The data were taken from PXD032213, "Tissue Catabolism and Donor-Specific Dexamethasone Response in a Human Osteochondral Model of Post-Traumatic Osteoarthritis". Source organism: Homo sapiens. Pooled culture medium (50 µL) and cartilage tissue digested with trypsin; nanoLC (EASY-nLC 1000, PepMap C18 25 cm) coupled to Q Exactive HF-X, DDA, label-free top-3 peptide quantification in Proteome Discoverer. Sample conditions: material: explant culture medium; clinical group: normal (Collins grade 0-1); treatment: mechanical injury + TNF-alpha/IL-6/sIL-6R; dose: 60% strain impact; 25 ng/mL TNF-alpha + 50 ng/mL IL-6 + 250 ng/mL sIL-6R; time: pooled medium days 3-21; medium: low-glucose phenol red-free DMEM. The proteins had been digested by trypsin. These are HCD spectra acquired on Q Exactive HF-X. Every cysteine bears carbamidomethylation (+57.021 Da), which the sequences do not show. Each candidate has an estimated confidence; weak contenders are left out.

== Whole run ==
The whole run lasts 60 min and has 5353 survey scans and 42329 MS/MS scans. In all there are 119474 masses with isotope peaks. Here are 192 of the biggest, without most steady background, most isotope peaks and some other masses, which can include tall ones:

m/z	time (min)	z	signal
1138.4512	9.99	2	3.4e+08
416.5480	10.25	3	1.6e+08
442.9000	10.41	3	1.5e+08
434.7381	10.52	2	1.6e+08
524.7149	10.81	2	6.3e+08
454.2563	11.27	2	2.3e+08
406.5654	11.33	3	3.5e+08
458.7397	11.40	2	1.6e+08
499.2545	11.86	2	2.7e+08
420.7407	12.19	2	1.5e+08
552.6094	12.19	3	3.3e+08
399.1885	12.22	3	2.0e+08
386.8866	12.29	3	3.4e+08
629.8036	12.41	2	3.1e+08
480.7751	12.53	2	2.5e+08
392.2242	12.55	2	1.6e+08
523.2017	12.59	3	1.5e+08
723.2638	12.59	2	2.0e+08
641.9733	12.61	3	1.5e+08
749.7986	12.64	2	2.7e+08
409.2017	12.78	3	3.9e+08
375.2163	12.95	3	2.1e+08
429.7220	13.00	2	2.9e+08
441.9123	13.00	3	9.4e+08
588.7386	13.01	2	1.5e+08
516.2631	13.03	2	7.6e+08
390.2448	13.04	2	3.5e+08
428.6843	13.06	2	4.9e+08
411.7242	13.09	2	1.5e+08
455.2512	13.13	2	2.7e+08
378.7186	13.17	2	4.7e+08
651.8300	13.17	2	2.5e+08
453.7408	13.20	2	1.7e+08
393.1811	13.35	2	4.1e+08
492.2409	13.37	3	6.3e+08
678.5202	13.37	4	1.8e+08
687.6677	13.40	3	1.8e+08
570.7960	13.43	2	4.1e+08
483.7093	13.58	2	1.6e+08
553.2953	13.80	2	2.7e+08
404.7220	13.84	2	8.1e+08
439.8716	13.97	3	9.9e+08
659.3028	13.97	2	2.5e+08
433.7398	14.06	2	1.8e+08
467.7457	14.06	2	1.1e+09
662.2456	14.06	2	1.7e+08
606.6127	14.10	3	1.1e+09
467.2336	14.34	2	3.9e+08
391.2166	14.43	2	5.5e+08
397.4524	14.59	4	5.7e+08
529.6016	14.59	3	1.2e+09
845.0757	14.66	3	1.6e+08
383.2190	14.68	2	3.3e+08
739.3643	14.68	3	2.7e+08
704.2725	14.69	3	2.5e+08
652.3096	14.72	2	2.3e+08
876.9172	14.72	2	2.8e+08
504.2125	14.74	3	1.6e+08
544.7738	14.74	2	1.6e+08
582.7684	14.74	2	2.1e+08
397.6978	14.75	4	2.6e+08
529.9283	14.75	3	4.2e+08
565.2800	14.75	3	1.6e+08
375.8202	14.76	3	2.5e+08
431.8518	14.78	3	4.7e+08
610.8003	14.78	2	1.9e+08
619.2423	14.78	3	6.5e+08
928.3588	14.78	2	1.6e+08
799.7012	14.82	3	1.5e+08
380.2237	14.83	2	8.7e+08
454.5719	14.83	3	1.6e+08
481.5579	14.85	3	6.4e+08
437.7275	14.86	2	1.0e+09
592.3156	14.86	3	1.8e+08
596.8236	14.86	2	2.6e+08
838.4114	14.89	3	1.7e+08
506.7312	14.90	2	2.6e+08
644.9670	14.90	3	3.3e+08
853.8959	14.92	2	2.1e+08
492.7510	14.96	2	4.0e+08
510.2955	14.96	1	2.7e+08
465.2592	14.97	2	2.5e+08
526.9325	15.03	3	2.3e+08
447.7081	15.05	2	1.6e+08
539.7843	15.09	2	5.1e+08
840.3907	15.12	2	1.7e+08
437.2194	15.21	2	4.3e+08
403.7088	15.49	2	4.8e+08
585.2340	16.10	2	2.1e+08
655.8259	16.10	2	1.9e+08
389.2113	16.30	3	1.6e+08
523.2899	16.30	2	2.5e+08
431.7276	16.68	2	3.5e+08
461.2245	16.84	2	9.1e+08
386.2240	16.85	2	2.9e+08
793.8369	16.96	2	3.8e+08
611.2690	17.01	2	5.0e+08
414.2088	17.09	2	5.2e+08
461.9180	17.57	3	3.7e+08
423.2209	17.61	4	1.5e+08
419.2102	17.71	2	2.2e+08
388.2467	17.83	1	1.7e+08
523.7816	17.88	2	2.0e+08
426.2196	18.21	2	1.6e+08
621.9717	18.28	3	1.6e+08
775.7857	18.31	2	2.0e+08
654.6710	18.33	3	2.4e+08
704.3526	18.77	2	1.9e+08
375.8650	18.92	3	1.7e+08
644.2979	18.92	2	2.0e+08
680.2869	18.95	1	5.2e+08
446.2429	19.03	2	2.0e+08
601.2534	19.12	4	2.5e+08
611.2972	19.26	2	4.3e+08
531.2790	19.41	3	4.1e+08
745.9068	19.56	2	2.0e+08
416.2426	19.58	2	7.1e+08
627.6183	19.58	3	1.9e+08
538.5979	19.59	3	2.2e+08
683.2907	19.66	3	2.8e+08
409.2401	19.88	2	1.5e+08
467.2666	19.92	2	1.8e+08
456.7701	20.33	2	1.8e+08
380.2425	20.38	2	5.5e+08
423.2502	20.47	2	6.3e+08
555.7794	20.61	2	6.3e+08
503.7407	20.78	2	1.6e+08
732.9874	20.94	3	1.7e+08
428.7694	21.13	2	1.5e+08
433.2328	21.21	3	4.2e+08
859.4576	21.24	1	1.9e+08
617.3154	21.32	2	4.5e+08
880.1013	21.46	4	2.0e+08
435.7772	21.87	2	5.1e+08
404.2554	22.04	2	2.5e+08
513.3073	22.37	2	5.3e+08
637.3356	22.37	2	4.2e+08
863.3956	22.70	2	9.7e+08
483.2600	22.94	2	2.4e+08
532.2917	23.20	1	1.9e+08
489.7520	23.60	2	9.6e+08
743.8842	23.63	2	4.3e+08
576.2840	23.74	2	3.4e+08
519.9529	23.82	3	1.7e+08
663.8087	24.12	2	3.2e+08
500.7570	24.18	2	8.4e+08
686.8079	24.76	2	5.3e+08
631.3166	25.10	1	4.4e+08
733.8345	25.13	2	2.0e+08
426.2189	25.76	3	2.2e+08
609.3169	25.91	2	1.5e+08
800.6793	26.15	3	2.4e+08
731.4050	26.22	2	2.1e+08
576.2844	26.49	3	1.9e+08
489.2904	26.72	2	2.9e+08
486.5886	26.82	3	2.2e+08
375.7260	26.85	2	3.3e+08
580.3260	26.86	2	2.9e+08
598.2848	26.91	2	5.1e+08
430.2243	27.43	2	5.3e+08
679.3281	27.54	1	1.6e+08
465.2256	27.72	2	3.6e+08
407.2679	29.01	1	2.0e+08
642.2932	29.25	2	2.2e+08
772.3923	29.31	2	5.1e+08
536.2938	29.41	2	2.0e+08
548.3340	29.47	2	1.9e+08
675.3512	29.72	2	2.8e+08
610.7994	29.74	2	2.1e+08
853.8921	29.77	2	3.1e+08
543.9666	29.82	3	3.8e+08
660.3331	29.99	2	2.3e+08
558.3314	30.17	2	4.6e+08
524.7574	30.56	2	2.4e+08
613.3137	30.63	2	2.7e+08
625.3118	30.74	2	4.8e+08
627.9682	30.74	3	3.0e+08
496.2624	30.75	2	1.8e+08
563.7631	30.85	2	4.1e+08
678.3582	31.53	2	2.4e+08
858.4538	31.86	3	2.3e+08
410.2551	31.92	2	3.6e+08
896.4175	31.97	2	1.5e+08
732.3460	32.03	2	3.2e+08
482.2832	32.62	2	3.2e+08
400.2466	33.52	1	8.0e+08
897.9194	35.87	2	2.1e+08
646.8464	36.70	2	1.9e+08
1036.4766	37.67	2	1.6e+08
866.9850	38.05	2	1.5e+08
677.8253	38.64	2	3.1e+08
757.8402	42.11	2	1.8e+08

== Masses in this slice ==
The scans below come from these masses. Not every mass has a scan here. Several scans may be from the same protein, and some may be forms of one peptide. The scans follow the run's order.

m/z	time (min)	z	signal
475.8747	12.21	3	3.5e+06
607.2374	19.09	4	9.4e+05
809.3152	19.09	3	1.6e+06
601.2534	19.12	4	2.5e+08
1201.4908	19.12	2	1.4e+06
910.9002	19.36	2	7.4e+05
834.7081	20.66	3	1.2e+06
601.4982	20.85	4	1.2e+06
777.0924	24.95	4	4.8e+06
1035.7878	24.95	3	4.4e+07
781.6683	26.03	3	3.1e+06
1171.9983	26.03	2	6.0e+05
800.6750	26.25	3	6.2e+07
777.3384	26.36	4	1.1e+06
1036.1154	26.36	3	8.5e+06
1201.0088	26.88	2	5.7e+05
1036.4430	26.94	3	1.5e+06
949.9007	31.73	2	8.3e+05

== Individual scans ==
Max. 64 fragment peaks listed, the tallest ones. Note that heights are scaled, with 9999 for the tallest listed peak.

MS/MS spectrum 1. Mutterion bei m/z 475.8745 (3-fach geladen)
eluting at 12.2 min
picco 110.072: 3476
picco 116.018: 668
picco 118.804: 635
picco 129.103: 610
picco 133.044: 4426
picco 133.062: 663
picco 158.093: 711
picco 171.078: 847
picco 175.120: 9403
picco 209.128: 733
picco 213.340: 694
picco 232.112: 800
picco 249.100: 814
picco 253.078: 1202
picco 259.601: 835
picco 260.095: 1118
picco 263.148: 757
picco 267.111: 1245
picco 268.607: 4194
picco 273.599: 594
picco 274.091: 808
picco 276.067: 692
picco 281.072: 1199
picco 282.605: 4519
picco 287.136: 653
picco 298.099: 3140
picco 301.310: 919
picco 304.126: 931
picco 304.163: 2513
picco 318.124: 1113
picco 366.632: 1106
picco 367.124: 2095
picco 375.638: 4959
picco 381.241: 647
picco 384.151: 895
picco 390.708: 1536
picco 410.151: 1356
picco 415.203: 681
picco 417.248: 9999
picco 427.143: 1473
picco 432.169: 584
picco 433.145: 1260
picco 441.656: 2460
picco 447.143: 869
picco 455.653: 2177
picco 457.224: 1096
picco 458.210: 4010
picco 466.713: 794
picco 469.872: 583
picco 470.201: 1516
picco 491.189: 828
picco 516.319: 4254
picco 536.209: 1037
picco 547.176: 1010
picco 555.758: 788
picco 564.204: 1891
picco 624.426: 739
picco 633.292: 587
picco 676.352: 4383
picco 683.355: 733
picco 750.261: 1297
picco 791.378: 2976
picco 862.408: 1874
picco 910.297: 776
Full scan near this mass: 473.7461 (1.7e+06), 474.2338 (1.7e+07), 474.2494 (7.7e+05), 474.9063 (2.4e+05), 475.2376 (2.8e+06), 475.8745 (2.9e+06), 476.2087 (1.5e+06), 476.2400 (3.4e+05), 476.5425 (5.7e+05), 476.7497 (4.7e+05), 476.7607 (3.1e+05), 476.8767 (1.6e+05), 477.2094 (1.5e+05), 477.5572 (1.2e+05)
Match: CHEHADCVLER
Confidence in the match: 0.99
Fragment assignments: 110.072 [imm H], 133.044 [a1], 158.093 [y1-NH3], 175.120 [y1], 209.128 [y3++], 249.100 [internal-HE-H2O], 267.111 [internal-HE], 273.599 [b4-H2O++], 276.067 [internal-DC], 282.605 [b4++], 287.136 [y2-NH3], 298.099 [b2], 304.163 [y2], 318.124 [b5++], 366.632 [b6-H2O++], 375.638 [b6++], 417.248 [y3], 427.143 [b3], 455.653 [b7++], 469.872 [precursor-H2O+++], 470.201 [precursor-NH3+++], 516.319 [y4], 536.209 [a4], 555.758 [y9-H2O++], 564.204 [b4], 633.292 [y10++], 676.352 [y5], 750.261 [b6], 791.378 [y6], 862.408 [y7], 910.297 [b7]

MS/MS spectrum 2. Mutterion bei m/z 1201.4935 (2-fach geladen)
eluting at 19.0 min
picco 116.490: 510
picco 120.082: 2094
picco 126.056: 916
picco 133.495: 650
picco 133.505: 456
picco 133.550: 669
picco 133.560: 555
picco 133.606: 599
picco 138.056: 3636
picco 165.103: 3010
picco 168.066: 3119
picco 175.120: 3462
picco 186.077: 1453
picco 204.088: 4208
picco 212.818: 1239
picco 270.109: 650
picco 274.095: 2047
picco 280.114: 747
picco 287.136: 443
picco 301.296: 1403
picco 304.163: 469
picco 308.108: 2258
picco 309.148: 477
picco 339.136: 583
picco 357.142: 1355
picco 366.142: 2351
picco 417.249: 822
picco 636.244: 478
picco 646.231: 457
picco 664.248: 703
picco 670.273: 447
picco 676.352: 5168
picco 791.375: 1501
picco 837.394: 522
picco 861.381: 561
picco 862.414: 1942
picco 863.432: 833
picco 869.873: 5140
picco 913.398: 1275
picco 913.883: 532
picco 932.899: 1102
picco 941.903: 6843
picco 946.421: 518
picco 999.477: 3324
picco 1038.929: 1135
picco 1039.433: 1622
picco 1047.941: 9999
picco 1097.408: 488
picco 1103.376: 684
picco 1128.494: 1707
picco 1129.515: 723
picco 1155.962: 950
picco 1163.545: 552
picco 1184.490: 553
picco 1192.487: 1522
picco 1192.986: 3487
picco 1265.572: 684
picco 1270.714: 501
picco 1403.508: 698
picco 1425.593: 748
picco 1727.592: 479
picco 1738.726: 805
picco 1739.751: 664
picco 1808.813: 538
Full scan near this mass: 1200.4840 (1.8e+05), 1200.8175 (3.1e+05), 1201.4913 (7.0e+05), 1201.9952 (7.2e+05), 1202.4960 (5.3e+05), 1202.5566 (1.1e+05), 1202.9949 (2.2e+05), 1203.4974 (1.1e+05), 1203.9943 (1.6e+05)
Compared with scan 1, this peptide measures about 976.37 Da heavier. Shared peaks include that scan's y1, y2, y3, y5, y6 and y7. Shifted by that mass: scan 1's b3 to 1403.508 (b12 here).
Match: FCPDGSPSECHEHADCVLER
Confidence in the match: 0.99
Fragment assignments: 120.082 [imm F], 175.120 [y1], 270.109 [internal-PDG], 280.114 [a2], 287.136 [y2-NH3], 304.163 [y2], 308.108 [b2], 357.142 [internal-PDGS], 417.249 [y3], 636.244 [a6], 646.231 [b6-H2O], 664.248 [b6], 676.352 [y5], 791.375 [y6], 862.414 [y7], 869.873 [y14++], 913.398 [y15++], 932.899 [y16-H2O++], 941.903 [y16++], 999.477 [y8], 1038.929 [y18-H2O++], 1039.433 [y18-NH3++], 1047.941 [y18++], 1192.487 [precursor-H2O++], 1192.986 [precursor-NH3++], 1265.572 [y10], 1403.508 [b12], 1425.593 [y11], 1738.726 [y14]

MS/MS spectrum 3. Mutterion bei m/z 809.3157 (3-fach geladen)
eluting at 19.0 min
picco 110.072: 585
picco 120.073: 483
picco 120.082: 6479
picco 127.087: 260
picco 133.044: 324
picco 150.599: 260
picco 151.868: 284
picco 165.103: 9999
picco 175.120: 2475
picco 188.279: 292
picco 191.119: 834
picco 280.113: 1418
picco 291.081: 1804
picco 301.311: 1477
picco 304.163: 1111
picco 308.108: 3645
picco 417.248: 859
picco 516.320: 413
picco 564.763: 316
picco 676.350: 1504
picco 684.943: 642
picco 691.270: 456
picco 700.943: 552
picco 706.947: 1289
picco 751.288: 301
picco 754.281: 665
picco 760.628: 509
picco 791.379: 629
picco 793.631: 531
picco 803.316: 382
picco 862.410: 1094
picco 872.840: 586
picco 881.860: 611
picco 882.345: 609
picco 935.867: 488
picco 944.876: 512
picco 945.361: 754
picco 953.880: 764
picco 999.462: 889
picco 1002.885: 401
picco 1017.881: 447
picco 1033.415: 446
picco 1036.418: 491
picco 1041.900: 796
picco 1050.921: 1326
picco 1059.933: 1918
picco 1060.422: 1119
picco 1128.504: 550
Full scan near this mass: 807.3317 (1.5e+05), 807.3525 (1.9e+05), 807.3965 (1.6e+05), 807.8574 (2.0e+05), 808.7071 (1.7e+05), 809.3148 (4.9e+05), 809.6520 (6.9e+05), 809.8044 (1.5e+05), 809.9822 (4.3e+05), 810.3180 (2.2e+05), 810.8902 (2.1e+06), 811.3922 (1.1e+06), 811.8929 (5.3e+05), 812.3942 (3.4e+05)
Against scan 2, the neutral mass is about 23.95 Da heavier. Recurring here: that scan's b2, y1, y2, y3, y5, y6, y7 and y8. Moved by the same mass, divided by the ion's charge: that scan's y14++ to 881.860, y16++ to 953.880, y18++ to 1059.933.
Match: FCPDGSPSECHEHADCVLER with an aluminium ion in place of three protons (+23.958 Da) (unlocalised)
Confidence in the match: 0.90
Fragment assignments: 110.072 [imm H], 120.082 [imm F], 133.044 [imm C(cam)], 175.120 [y1], 280.113 [a2], 304.163 [y2], 308.108 [b2], 417.248 [y3], 516.320 [y4], 564.763 [y9++], 676.350 [y5], 706.947 [y18+++], 791.379 [y6], 803.316 [precursor-H2O+++], 862.410 [y7], 872.840 [y14-H2O++], 881.860 [y14++], 944.876 [y16-H2O++], 945.361 [y16-NH3++], 953.880 [y16++], 999.462 [y8], 1002.885 [y17-NH3++], 1050.921 [y18-H2O++], 1059.933 [y18++], 1128.504 [y9]

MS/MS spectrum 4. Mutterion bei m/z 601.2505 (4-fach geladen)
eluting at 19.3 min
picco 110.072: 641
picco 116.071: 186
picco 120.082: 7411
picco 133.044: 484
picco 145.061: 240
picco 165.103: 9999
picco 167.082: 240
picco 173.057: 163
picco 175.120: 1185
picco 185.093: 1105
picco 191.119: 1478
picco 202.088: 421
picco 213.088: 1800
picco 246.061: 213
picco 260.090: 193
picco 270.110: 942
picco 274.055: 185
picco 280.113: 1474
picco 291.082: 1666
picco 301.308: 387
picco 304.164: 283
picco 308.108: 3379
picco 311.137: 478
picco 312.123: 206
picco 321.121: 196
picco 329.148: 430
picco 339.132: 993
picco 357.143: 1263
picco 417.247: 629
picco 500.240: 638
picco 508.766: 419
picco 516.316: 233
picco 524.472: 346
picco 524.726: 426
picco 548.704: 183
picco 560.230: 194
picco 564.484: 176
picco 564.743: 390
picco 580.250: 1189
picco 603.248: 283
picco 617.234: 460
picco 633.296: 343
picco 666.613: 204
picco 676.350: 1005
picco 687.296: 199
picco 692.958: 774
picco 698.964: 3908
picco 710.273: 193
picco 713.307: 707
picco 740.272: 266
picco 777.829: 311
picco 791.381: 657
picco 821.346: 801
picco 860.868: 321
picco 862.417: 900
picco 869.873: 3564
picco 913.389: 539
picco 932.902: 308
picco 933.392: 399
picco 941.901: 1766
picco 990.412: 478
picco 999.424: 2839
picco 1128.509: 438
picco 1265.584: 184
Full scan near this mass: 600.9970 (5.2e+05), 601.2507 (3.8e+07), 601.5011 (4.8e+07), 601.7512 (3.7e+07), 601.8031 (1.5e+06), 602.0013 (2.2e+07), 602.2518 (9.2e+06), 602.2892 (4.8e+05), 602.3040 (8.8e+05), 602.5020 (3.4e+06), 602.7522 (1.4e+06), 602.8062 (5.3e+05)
Same neutral mass as scan 2, in a different charge state and at about the same time. Shared peaks include that scan's y3, y5, y6, y7, y10, y14++, y15++ and y16++.
Match: FCPDGSPSECHEHADCVLER
Confidence in the match: 0.99
Fragment assignments: 110.072 [imm H], 120.082 [imm F], 133.044 [imm C(cam)], 145.061 [internal-GS], 167.082 [internal-SP-H2O], 173.057 [internal-DG], 175.120 [y1], 185.093 [internal-SP], 213.088 [internal-PD], 260.090 [internal-DGS], 270.110 [internal-PDG], 280.113 [a2], 304.164 [y2], 308.108 [b2], 329.148 [internal-GSPS], 357.143 [internal-PDGS], 417.247 [y3], 500.240 [y8++], 516.316 [y4], 524.472 [y18++++], 524.726 [y18++++ isotope], 564.484 [y19++++], 580.250 [y14+++], 633.296 [y10++], 666.613 [y17+++], 676.350 [y5], 698.964 [y18+++], 713.307 [y11++], 740.272 [internal-PSECHE], 777.829 [y12++], 791.381 [y6], 821.346 [y13++], 860.868 [y14-H2O++], 862.417 [y7], 869.873 [y14++], 913.389 [y15++], 932.902 [y16-H2O++], 933.392 [y16-NH3++], 941.901 [y16++], 990.412 [y17-H2O++], 999.424 [y17++], 1128.509 [y9], 1265.584 [y10]

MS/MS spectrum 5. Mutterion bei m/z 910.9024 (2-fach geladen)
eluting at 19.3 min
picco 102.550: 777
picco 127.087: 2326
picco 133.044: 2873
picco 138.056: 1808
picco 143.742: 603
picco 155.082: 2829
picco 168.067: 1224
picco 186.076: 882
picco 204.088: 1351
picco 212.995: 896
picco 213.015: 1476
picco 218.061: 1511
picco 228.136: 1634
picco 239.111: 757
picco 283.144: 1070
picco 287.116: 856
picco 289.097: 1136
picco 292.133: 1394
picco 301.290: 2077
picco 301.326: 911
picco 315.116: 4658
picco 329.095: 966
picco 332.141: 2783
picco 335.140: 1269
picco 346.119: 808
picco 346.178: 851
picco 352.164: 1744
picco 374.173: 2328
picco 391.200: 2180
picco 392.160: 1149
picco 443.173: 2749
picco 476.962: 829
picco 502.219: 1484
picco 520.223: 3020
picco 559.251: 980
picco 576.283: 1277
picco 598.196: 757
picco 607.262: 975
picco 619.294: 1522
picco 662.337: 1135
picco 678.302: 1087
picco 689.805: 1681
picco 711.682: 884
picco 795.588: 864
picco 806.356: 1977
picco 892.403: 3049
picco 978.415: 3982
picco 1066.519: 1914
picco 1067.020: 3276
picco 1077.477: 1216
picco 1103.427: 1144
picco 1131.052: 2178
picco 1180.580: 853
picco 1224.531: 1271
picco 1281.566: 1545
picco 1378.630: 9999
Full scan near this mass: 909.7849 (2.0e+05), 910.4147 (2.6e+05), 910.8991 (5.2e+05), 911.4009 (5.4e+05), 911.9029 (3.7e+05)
Match: GPCQPGFVGDQASGCQR
Confidence in the match: 0.99
Fragment assignments: 127.087 [a2], 133.044 [imm C(cam)], 155.082 [b2], 218.061 [internal-GC], 287.116 [a3], 289.097 [internal-CQ], 315.116 [b3], 346.119 [internal-GCQ], 443.173 [b4], 502.219 [y4-H2O], 520.223 [y4], 607.262 [y5], 678.302 [y6], 689.805 [y13++], 806.356 [y7], 978.415 [y9], 1077.477 [y10], 1224.531 [y11], 1281.566 [y12], 1378.630 [y13]

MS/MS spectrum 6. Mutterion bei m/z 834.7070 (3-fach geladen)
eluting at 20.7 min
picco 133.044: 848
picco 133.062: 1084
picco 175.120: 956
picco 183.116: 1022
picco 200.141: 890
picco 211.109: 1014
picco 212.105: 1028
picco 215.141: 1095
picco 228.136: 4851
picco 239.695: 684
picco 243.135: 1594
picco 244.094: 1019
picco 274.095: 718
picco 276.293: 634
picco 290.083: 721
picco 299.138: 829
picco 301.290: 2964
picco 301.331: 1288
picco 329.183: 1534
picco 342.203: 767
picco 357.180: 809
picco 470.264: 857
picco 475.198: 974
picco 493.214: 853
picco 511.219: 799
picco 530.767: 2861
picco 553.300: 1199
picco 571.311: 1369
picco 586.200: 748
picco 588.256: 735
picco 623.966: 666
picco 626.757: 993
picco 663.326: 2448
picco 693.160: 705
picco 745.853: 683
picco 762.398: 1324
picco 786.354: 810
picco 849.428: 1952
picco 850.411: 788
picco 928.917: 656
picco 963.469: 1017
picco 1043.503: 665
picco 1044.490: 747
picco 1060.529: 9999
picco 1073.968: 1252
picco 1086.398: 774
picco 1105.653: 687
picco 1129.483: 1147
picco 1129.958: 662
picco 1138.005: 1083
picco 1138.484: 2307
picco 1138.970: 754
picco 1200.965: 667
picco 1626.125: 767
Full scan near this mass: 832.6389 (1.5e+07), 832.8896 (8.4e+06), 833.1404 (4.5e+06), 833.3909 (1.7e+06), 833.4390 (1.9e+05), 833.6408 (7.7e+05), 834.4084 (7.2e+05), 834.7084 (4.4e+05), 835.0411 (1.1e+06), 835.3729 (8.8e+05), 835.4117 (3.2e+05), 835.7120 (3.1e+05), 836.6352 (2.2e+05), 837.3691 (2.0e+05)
Match: INECETGQHNCVPNSVCINTR
Confidence in the match: 0.90
Fragment assignments: 133.044 [imm C(cam)], 175.120 [y1], 200.141 [a2], 211.109 [b2-NH3], 212.105 [internal-PN], 228.136 [b2], 244.094 [internal-NE], 290.083 [internal-EC], 299.138 [internal-PNS], 329.183 [a3], 357.180 [b3], 530.767 [y9++], 663.326 [y5], 762.398 [y6], 849.428 [y7], 963.469 [y8], 1043.503 [y9-NH3], 1060.529 [y9], 1129.483 [y19-NH3++], 1138.005 [y19++]

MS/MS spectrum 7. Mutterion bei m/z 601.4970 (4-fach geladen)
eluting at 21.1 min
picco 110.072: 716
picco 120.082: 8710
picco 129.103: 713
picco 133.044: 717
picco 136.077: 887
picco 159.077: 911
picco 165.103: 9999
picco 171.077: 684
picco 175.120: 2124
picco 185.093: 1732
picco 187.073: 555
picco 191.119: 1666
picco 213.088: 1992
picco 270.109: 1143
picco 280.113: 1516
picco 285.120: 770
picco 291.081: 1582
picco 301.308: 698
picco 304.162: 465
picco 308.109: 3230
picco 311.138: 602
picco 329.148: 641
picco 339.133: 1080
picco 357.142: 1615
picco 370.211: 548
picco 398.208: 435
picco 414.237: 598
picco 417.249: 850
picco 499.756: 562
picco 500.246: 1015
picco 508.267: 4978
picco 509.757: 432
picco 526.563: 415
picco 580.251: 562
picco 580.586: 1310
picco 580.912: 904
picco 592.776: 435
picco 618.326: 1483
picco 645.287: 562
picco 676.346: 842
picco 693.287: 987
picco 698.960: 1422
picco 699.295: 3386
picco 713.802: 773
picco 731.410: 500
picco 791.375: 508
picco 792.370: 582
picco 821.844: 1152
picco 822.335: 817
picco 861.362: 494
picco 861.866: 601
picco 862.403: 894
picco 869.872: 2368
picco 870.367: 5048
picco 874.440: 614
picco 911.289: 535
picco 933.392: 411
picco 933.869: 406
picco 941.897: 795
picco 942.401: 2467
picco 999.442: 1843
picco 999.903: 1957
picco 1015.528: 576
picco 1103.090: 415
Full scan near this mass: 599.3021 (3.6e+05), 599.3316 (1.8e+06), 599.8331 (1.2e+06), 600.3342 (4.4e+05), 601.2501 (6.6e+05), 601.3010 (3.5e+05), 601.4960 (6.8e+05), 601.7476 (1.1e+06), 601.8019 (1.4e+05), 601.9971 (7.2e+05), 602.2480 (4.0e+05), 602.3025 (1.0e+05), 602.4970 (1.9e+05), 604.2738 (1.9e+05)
Match: unassigned

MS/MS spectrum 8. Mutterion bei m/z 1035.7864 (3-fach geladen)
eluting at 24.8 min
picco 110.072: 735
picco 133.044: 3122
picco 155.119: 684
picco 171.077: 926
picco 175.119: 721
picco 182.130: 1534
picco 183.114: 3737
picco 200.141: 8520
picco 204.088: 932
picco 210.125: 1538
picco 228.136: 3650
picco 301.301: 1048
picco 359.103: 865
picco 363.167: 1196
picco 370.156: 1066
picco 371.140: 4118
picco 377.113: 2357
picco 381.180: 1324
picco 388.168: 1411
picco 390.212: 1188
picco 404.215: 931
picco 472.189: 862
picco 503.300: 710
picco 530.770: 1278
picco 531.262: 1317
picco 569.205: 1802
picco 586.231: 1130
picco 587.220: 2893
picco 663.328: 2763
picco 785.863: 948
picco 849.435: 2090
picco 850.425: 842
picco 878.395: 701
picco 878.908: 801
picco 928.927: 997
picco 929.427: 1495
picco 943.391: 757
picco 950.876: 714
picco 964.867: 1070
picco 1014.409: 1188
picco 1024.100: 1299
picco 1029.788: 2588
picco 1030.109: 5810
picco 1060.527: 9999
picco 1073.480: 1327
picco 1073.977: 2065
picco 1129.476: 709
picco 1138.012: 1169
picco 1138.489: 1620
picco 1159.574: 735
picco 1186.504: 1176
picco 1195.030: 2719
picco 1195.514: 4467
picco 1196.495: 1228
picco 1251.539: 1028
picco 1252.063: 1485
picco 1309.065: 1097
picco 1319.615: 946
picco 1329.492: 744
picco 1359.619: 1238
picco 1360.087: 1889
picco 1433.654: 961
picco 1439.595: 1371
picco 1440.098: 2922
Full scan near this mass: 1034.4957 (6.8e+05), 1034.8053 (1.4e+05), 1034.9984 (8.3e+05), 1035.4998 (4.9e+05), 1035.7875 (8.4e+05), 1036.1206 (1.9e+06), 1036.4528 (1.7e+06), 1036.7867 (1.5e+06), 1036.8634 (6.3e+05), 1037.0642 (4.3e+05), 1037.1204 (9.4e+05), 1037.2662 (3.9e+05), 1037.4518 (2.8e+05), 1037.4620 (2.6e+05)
Against scan 6, the neutral mass is about 603.24 Da heavier. The peaks in common include scan 6's y1, y5, y7, y9 and y9++. Moved by the same mass, divided by the ion's charge: that scan's y19++ to 1439.595 (y24++ here).
Match: QVCTDINECETGQHNCVPNSVCINTR
Confidence in the match: 0.99
Fragment assignments: 110.072 [imm H], 133.044 [imm C(cam)], 175.119 [y1], 200.141 [a2], 210.125 [b2-H2O], 228.136 [b2], 359.103 [internal-CTD-H2O], 370.156 [b3-H2O], 371.140 [b3-NH3], 377.113 [internal-CTD], 388.168 [b3], 390.212 [y3], 472.189 [b4-NH3], 503.300 [y4], 530.770 [y9++], 586.231 [b5-H2O], 587.220 [b5-NH3], 663.328 [y5], 785.863 [y13++], 849.435 [y7], 878.395 [y15++], 928.927 [y16++], 929.427 [y16++ isotope], 943.391 [b8-NH3], 964.867 [b16-H2O++], 1014.409 [b17-H2O++], 1029.788 [precursor-H2O+++], 1030.109 [precursor-NH3+++], 1060.527 [y9], 1073.480 [y18++], 1073.977 [y18++ isotope], 1129.476 [y19-NH3++], 1159.574 [y10], 1186.504 [y20-NH3++], 1195.030 [y20++], 1251.539 [y21++], 1309.065 [y22++], 1319.615 [y11], 1433.654 [y12], 1439.595 [y24++], 1440.098 [y24++ isotope]

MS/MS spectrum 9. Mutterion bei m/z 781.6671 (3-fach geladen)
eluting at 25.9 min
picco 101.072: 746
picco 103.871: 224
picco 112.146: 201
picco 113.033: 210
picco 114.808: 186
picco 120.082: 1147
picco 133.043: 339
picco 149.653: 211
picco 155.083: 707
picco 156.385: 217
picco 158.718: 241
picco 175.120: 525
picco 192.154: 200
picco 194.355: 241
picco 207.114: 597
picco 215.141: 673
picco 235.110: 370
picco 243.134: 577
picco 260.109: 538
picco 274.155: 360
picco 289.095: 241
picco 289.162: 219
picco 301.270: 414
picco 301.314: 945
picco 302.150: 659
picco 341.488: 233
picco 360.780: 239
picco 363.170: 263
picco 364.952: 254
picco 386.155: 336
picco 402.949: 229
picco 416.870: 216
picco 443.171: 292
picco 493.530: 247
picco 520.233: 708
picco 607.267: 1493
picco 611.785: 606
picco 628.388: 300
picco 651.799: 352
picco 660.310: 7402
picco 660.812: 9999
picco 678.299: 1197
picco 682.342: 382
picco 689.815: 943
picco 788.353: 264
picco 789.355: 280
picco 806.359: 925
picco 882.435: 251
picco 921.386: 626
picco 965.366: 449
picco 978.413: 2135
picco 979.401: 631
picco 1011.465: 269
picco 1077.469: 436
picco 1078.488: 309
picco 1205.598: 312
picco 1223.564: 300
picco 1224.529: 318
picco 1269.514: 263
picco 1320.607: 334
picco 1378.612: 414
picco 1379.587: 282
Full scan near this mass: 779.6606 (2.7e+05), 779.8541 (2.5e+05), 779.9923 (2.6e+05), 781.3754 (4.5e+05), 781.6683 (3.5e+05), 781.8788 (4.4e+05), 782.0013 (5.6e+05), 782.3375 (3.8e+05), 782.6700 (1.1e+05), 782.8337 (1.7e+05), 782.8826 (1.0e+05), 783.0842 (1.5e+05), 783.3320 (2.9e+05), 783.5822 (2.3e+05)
Compared with scan 5, this peptide measures about 522.19 Da heavier. The peaks in common include that scan's y5, y6, y7, y9, y10, y11, y13 and y13++. Shifted by that mass: scan 5's b4 to 965.366 (b8 here).
Match: SFQCGPCQPGFVGDQASGCQR
Confidence in the match: 0.99
Fragment assignments: 101.072 [imm Q], 120.082 [imm F], 133.043 [imm C(cam)], 175.120 [y1], 207.114 [a2], 235.110 [b2], 302.150 [internal-PGF], 363.170 [b3], 443.171 [internal-QCGP], 520.233 [y4], 607.267 [y5], 678.299 [y6], 689.815 [y13++], 788.353 [y7-H2O], 806.359 [y7], 921.386 [y8], 965.366 [b8], 978.413 [y9], 1077.469 [y10], 1224.529 [y11], 1378.612 [y13]

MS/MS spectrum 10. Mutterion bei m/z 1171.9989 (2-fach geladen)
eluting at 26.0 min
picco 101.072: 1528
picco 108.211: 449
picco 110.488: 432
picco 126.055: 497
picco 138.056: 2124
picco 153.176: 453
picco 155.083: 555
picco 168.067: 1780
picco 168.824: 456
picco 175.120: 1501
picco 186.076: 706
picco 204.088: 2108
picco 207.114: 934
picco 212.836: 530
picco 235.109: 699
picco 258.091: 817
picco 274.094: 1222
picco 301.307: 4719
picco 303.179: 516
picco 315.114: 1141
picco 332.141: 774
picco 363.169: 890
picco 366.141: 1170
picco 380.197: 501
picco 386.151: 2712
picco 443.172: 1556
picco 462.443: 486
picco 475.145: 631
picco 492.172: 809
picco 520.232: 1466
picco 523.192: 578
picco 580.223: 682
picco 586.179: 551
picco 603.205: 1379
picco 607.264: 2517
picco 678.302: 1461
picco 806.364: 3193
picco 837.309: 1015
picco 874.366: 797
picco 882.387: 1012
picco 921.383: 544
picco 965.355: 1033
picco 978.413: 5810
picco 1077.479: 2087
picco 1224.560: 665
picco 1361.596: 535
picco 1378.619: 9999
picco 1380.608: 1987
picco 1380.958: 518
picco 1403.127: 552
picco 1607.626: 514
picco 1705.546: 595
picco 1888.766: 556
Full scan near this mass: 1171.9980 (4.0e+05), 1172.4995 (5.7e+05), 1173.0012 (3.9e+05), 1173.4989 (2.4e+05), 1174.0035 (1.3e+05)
The same neutral mass as scan 9, at another charge and at about the same time. Shared peaks include scan 9's y4, y5, y6, y7, y8, y9, y10 and y13.
Match: SFQCGPCQPGFVGDQASGCQR
Confidence in the match: 0.99
Fragment assignments: 101.072 [imm Q], 155.083 [internal-GP], 175.120 [y1], 207.114 [a2], 235.109 [b2], 258.091 [internal-PC], 303.179 [y2], 315.114 [internal-CGP], 363.169 [b3], 386.151 [internal-PCQ], 443.172 [internal-QCGP], 475.145 [internal-CGPC], 520.232 [y4], 523.192 [b4], 580.223 [b5], 607.264 [y5], 678.302 [y6], 806.364 [y7], 837.309 [b7], 882.387 [y16++], 921.383 [y8], 965.355 [b8], 978.413 [y9], 1077.479 [y10], 1224.560 [y11], 1361.596 [y13-NH3], 1378.619 [y13]

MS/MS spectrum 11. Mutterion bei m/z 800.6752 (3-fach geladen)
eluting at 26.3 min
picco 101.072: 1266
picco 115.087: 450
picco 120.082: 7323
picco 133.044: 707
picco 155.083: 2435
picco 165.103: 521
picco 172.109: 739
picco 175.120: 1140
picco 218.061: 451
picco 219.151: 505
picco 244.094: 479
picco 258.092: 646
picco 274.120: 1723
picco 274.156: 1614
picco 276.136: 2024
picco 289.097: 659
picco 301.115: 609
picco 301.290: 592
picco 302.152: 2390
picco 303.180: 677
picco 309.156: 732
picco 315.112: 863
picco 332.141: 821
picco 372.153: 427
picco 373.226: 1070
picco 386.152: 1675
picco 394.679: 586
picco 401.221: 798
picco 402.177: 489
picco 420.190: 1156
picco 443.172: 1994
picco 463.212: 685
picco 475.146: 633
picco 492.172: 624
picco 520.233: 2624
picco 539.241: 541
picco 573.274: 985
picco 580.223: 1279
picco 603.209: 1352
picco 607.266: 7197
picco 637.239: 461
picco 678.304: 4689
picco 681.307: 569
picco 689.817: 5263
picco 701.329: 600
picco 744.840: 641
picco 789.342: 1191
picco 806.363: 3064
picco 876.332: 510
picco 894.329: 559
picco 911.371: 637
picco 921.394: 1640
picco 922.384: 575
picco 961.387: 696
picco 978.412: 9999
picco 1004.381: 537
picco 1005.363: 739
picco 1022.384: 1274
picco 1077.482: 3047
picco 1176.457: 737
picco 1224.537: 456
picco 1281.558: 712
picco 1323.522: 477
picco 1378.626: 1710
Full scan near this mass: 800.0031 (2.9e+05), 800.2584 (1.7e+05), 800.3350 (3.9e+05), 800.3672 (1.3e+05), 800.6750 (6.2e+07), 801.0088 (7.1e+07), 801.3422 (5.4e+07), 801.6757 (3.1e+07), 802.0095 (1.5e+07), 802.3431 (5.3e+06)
Relative to scan 10, this peptide measures about 57.02 Da heavier. Recurring here: that scan's y4, y5, y6, y7, y8, y9, y10 and y13. Shifted by that mass: scan 10's b3 to 420.190 (b4 here), b4 to 580.223 (b5 here), b5 to 637.239 (b6 here), b7 to 894.329 (b8 here), b8 to 1022.384 (b9 here).
Match: GSFQCGPCQPGFVGDQASGCQR
Confidence in the match: 0.99
Fragment assignments: 101.072 [imm Q], 120.082 [imm F], 133.044 [imm C(cam)], 155.083 [internal-GP], 175.120 [y1], 218.061 [internal-CG], 244.094 [internal-DQ], 258.092 [internal-PC], 274.120 [b3-H2O], 276.136 [internal-FQ], 289.097 [internal-QC], 301.115 [internal-GDQ], 302.152 [internal-PGF], 303.180 [y2], 315.112 [internal-CGP], 372.153 [internal-GDQA], 386.152 [internal-PCQ], 394.679 [y7-H2O++], 401.221 [internal-PGFV], 402.177 [b4-H2O], 420.190 [b4], 443.172 [internal-QCGP], 463.212 [y3], 475.146 [internal-CGPC], 520.233 [y4], 539.241 [y10++], 573.274 [internal-PGFVGD], 580.223 [b5], 607.266 [y5], 637.239 [b6], 678.304 [y6], 681.307 [y13-NH3++], 689.817 [y13++], 744.840 [y14-H2O++], 789.342 [y7-NH3], 806.363 [y7], 894.329 [b8], 921.394 [y8], 961.387 [y9-NH3], 978.412 [y9], 1004.381 [b9-H2O], 1005.363 [b9-NH3], 1022.384 [b9], 1077.482 [y10], 1176.457 [b11], 1323.522 [b12], 1378.626 [y13]

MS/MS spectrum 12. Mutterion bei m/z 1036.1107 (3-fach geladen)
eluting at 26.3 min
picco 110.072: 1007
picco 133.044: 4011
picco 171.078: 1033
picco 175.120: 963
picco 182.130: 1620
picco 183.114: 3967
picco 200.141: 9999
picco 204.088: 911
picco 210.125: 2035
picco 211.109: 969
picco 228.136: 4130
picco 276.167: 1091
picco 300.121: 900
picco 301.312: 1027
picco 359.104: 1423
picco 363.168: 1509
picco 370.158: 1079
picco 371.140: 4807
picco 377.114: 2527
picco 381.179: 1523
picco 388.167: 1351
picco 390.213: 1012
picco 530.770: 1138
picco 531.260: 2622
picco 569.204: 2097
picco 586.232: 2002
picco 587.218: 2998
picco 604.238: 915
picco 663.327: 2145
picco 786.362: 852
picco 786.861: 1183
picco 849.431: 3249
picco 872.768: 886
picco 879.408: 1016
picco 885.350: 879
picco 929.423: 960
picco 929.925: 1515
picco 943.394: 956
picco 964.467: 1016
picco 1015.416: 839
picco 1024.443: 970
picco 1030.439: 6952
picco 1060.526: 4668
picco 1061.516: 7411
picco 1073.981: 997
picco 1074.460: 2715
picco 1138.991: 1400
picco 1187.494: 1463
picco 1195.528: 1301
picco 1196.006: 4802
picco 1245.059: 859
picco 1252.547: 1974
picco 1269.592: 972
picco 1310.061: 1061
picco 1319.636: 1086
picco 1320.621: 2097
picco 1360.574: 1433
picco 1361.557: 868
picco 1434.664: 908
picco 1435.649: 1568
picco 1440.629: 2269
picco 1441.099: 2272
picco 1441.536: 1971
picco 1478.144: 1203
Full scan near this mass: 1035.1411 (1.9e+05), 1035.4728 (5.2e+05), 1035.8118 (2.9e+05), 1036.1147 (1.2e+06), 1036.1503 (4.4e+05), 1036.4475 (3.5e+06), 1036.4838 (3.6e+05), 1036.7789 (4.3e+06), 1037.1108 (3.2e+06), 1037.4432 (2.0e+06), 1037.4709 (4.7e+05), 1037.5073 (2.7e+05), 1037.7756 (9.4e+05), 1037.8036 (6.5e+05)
Against scan 8, the neutral mass is about 0.97 Da heavier. The peaks in common include scan 8's b2, b3, y1, y3, y5 and y7. Moved by the same mass, divided by the ion's charge: scan 8's y9 to 1061.516, y9++ to 531.260, y13++ to 786.362, y16++ to 929.423, y18++ to 1073.981.
Match: QVCTDINECETGQHNCVPN(+0.98)SVCINTR
Confidence in the match: 0.95
Fragment assignments: 110.072 [imm H], 133.044 [imm C(cam)], 175.120 [y1], 200.141 [a2], 210.125 [b2-H2O], 211.109 [b2-NH3], 228.136 [b2], 276.167 [y2], 300.121 [internal-PN(+0.98)S], 359.104 [internal-CTD-H2O], 370.158 [b3-H2O], 371.140 [b3-NH3], 377.114 [internal-CTD], 388.167 [b3], 390.213 [y3], 531.260 [y9++], 586.232 [b5-H2O], 587.218 [b5-NH3], 604.238 [b5], 663.327 [y5], 786.362 [y13++], 786.861 [y13++ isotope], 849.431 [y7], 885.350 [b15-NH3++], 929.423 [y16++], 929.925 [y16++ isotope], 943.394 [b8-NH3], 964.467 [y8], 1030.439 [precursor-NH3+++], 1061.516 [y9], 1073.981 [y18++], 1195.528 [y20++], 1320.621 [y11], 1434.664 [y12]

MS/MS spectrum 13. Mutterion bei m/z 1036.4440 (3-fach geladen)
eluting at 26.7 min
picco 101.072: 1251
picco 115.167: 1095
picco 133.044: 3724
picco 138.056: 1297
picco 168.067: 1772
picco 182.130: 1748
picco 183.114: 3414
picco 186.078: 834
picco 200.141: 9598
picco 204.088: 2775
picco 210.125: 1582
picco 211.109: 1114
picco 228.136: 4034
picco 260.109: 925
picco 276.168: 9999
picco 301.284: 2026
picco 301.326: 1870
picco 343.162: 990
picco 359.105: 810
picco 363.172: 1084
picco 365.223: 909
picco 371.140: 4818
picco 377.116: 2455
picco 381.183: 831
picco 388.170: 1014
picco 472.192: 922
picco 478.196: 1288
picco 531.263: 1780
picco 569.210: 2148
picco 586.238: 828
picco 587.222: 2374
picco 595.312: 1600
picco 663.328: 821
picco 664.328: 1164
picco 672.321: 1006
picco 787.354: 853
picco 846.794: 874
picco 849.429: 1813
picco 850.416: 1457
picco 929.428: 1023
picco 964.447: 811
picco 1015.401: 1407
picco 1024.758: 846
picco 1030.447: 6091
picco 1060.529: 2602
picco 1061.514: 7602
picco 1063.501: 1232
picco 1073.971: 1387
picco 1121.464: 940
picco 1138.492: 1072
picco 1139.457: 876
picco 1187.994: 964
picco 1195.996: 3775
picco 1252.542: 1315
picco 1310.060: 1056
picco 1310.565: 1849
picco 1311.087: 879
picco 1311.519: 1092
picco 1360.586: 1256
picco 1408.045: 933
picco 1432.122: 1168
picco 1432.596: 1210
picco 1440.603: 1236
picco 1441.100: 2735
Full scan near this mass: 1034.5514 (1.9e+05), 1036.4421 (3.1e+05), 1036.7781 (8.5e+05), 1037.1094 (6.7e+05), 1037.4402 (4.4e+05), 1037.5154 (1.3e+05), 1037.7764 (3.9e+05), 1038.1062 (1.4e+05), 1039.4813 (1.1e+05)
Against scan 12, this peptide measures about 1.00 Da heavier. Recurring here: that scan's y2, y5, y7, y8, y9, y9++, y16++ and y18++.
Match: QVCTDIN(+0.98)ECETGQHNCVPN(+0.98)SVCINTR
Confidence in the match: 0.75
Competing matches: QVCTDIN(+0.98)ECETGQHNCVPNSVCIN(+0.98)TR 0.20
Localization is not certain.
Fragment assignments (best match): 101.072 [a1], 133.044 [imm C(cam)], 200.141 [a2], 210.125 [b2-H2O], 211.109 [b2-NH3], 228.136 [b2], 260.109 [internal-VC], 276.168 [y2], 359.105 [internal-CTD-H2O], 371.140 [b3-NH3], 377.116 [internal-CTD], 388.170 [b3], 472.192 [b4-NH3], 531.263 [y9++], 586.238 [b5-H2O], 587.222 [b5-NH3], 663.328 [y5], 849.429 [y7], 929.428 [y16++], 964.447 [y8], 1015.401 [b17-NH3++], 1030.447 [precursor-H2O+++], 1061.514 [y9], 1073.971 [y18++], 1138.492 [y19++], 1195.996 [y20++], 1252.542 [y21++], 1310.060 [y22++], 1310.565 [y22++ isotope], 1360.586 [y23++], 1408.045 [b24-NH3++], 1440.603 [y24++], 1441.100 [y24++ isotope]

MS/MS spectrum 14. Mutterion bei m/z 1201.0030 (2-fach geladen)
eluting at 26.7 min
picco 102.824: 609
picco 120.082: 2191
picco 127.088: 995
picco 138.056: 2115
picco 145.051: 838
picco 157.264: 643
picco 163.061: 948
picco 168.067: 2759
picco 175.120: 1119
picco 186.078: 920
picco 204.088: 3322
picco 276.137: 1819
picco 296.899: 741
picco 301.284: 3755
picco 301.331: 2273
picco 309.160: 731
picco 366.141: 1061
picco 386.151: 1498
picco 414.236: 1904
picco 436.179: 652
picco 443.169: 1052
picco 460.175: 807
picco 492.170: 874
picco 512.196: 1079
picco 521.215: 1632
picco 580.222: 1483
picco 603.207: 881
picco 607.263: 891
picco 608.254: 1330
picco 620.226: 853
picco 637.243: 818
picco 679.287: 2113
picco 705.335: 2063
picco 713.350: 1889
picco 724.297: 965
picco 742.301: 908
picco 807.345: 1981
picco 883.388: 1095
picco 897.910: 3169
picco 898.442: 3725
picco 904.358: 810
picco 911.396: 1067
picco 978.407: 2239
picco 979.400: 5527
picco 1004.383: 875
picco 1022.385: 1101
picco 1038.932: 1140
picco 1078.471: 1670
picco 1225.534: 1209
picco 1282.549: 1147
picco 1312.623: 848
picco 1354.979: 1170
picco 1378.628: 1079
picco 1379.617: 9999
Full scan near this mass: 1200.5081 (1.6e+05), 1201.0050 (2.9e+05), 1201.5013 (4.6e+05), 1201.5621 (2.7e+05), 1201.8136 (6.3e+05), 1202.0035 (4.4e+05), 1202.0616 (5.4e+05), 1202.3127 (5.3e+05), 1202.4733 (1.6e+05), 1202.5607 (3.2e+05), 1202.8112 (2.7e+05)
Against scan 11, this peptide measures about 0.99 Da heavier. The peaks in common include scan 11's b5, b6, b9 and y1. Shifted by that mass: that scan's y4 to 521.215, y5 to 608.254, y6 to 679.287, y7 to 807.345, y9 to 979.400.
Match: GSFQCGPCQPGFVGDQASGCQ(+0.98)R
Confidence in the match: 0.95
Fragment assignments: 120.082 [imm F], 175.120 [y1], 386.151 [internal-PCQ], 521.215 [y4], 580.222 [b5], 608.254 [y5], 620.226 [b6-NH3], 637.243 [b6], 679.287 [y6], 807.345 [y7], 904.358 [y8-H2O], 911.396 [y17++], 979.400 [y9], 1004.383 [b9-H2O], 1022.385 [b9], 1078.471 [y10], 1225.534 [y11], 1282.549 [y12], 1379.617 [y13]

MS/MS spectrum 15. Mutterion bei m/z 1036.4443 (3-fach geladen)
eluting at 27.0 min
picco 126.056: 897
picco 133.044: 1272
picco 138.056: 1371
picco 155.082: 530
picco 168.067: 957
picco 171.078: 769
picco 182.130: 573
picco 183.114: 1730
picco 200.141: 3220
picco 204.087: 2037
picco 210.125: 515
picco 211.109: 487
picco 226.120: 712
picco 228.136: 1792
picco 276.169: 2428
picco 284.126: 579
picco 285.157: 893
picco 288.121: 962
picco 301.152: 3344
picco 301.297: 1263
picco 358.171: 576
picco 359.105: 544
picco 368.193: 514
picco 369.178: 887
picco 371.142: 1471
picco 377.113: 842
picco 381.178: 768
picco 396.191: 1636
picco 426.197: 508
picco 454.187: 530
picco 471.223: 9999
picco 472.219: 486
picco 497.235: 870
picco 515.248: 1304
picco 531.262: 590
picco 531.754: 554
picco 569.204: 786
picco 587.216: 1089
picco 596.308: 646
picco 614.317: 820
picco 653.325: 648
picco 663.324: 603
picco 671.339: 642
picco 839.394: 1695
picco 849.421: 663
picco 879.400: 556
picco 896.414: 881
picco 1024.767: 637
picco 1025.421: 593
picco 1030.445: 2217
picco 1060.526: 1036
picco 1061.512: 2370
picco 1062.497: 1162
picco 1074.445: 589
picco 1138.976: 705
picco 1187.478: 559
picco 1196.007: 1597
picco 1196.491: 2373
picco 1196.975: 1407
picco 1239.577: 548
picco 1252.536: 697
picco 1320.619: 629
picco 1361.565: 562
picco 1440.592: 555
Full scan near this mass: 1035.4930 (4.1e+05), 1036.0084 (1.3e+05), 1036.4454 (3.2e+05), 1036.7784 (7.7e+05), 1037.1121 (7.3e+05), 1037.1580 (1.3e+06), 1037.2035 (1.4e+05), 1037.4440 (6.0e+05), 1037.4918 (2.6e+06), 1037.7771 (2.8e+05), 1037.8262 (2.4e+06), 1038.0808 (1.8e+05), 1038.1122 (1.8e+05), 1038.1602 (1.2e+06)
Relative to scan 12, this peptide measures about 1.00 Da heavier. Recurring here: that scan's b2, y2, y5, y7, y9, y9++ and y11. Shifted by that mass, divided by the ion's charge: scan 12's y20++ to 1196.007.
Match: QVCTDINECETGQHN(+0.98)CVPN(+0.98)SVCINTR
Confidence in the match: 0.65
Competing matches: QVCTDINECETGQ(+0.98)HNCVPN(+0.98)SVCINTR 0.20; none of these 0.15
Localization is not certain.
Fragment assignments (best match): 133.044 [imm C(cam)], 200.141 [a2], 210.125 [b2-H2O], 211.109 [b2-NH3], 228.136 [b2], 276.169 [y2], 288.121 [internal-ETG], 359.105 [internal-CTD-H2O], 371.142 [b3-NH3], 377.113 [internal-CTD], 531.262 [y9++], 587.216 [b5-NH3], 663.324 [y5], 849.421 [y7], 879.400 [y15++], 1030.445 [precursor-H2O+++], 1061.512 [y9], 1074.445 [y18++], 1138.976 [y19++], 1187.478 [y20-NH3++], 1196.007 [y20++], 1252.536 [y21++], 1320.619 [y11], 1440.592 [y24++]

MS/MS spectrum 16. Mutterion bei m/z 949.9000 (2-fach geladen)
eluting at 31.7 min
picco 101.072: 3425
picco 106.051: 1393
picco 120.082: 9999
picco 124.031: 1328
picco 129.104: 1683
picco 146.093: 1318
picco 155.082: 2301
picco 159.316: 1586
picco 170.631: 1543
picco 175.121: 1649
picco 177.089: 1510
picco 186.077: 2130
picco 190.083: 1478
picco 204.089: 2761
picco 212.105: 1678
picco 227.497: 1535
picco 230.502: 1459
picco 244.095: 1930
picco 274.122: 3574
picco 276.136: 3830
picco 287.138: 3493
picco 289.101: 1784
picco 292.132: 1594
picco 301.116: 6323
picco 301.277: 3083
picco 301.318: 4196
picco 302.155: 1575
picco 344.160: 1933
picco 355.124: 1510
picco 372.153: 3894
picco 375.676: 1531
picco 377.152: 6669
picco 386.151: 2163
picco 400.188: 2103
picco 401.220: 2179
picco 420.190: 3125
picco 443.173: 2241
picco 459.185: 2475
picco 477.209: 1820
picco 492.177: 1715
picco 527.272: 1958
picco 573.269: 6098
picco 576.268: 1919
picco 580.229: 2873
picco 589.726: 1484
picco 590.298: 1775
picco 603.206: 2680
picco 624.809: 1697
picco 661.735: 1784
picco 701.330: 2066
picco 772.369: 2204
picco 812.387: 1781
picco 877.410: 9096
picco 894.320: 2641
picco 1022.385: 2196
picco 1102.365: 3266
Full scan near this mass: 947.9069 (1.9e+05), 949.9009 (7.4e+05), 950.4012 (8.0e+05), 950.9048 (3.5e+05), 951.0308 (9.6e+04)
Compared with scan 11, this peptide measures about 501.22 Da lighter. The peaks in common include that scan's b4, b5, b8 and b9. Moved by the same mass: scan 11's y5 to 106.051 (y1 here), y6 to 177.089 (y2 here), y10 to 576.268 (y6 here), y13 to 877.410 (y9 here).
Match: GSFQCGPCQPGFVGDQAS
Confidence in the match: 0.90
Fragment assignments: 101.072 [imm Q], 106.051 [y1], 120.082 [imm F], 177.089 [y2], 274.122 [b3-H2O], 287.138 [y3-H2O], 292.132 [b3], 301.116 [internal-GDQ], 302.155 [internal-PGF], 372.153 [internal-GDQA], 386.151 [internal-PCQ], 400.188 [internal-VGDQ], 401.220 [internal-PGFV], 420.190 [b4], 443.173 [internal-QCGP], 459.185 [y5-H2O], 573.269 [internal-PGFVGD], 576.268 [y6], 580.229 [b5], 877.410 [y9], 894.320 [b8], 1022.385 [b9]

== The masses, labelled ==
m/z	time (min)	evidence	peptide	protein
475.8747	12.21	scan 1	CHEHADCVLER	COMP
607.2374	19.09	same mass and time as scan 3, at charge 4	FCPDGSPSECHEHADCVLER plus an aluminium ion in place of three protons (+23.958 Da), site not determined	COMP
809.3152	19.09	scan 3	FCPDGSPSECHEHADCVLER with an aluminium ion in place of three protons (+23.958 Da) (unlocalised)	COMP
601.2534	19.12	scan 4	FCPDGSPSECHEHADCVLER	COMP
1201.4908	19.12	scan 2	FCPDGSPSECHEHADCVLER	COMP
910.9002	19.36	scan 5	GPCQPGFVGDQASGCQR	COMP
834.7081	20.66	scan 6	INECETGQHNCVPNSVCINTR	COMP
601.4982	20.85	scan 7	no label	-
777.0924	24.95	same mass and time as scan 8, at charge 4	QVCTDINECETGQHNCVPNSVCINTR	COMP
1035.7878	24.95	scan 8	QVCTDINECETGQHNCVPNSVCINTR	COMP
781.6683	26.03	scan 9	SFQCGPCQPGFVGDQASGCQR	COMP
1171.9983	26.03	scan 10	SFQCGPCQPGFVGDQASGCQR	COMP
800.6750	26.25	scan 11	GSFQCGPCQPGFVGDQASGCQR	COMP
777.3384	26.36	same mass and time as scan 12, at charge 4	QVCTDINECETGQHNCVPN(+0.98)SVCINTR	COMP
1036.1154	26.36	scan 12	QVCTDINECETGQHNCVPN(+0.98)SVCINTR	COMP
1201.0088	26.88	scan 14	GSFQCGPCQPGFVGDQASGCQ(+0.98)R	COMP
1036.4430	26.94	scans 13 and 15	QVCTDIN(+0.98)ECETGQHNCVPN(+0.98)SVCINTR (site uncertain)	COMP
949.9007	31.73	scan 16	GSFQCGPCQPGFVGDQAS	COMP

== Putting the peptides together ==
- Scans 1, 2, 3, 4, 5, 6, 8, 9, 10, 11, 12, 13, 14, 15 and 16: 8 peptides of Cartilage oligomeric matrix protein (COMP, P49747). These scans cover residues 176-223 and 228-247 of its 757 residues.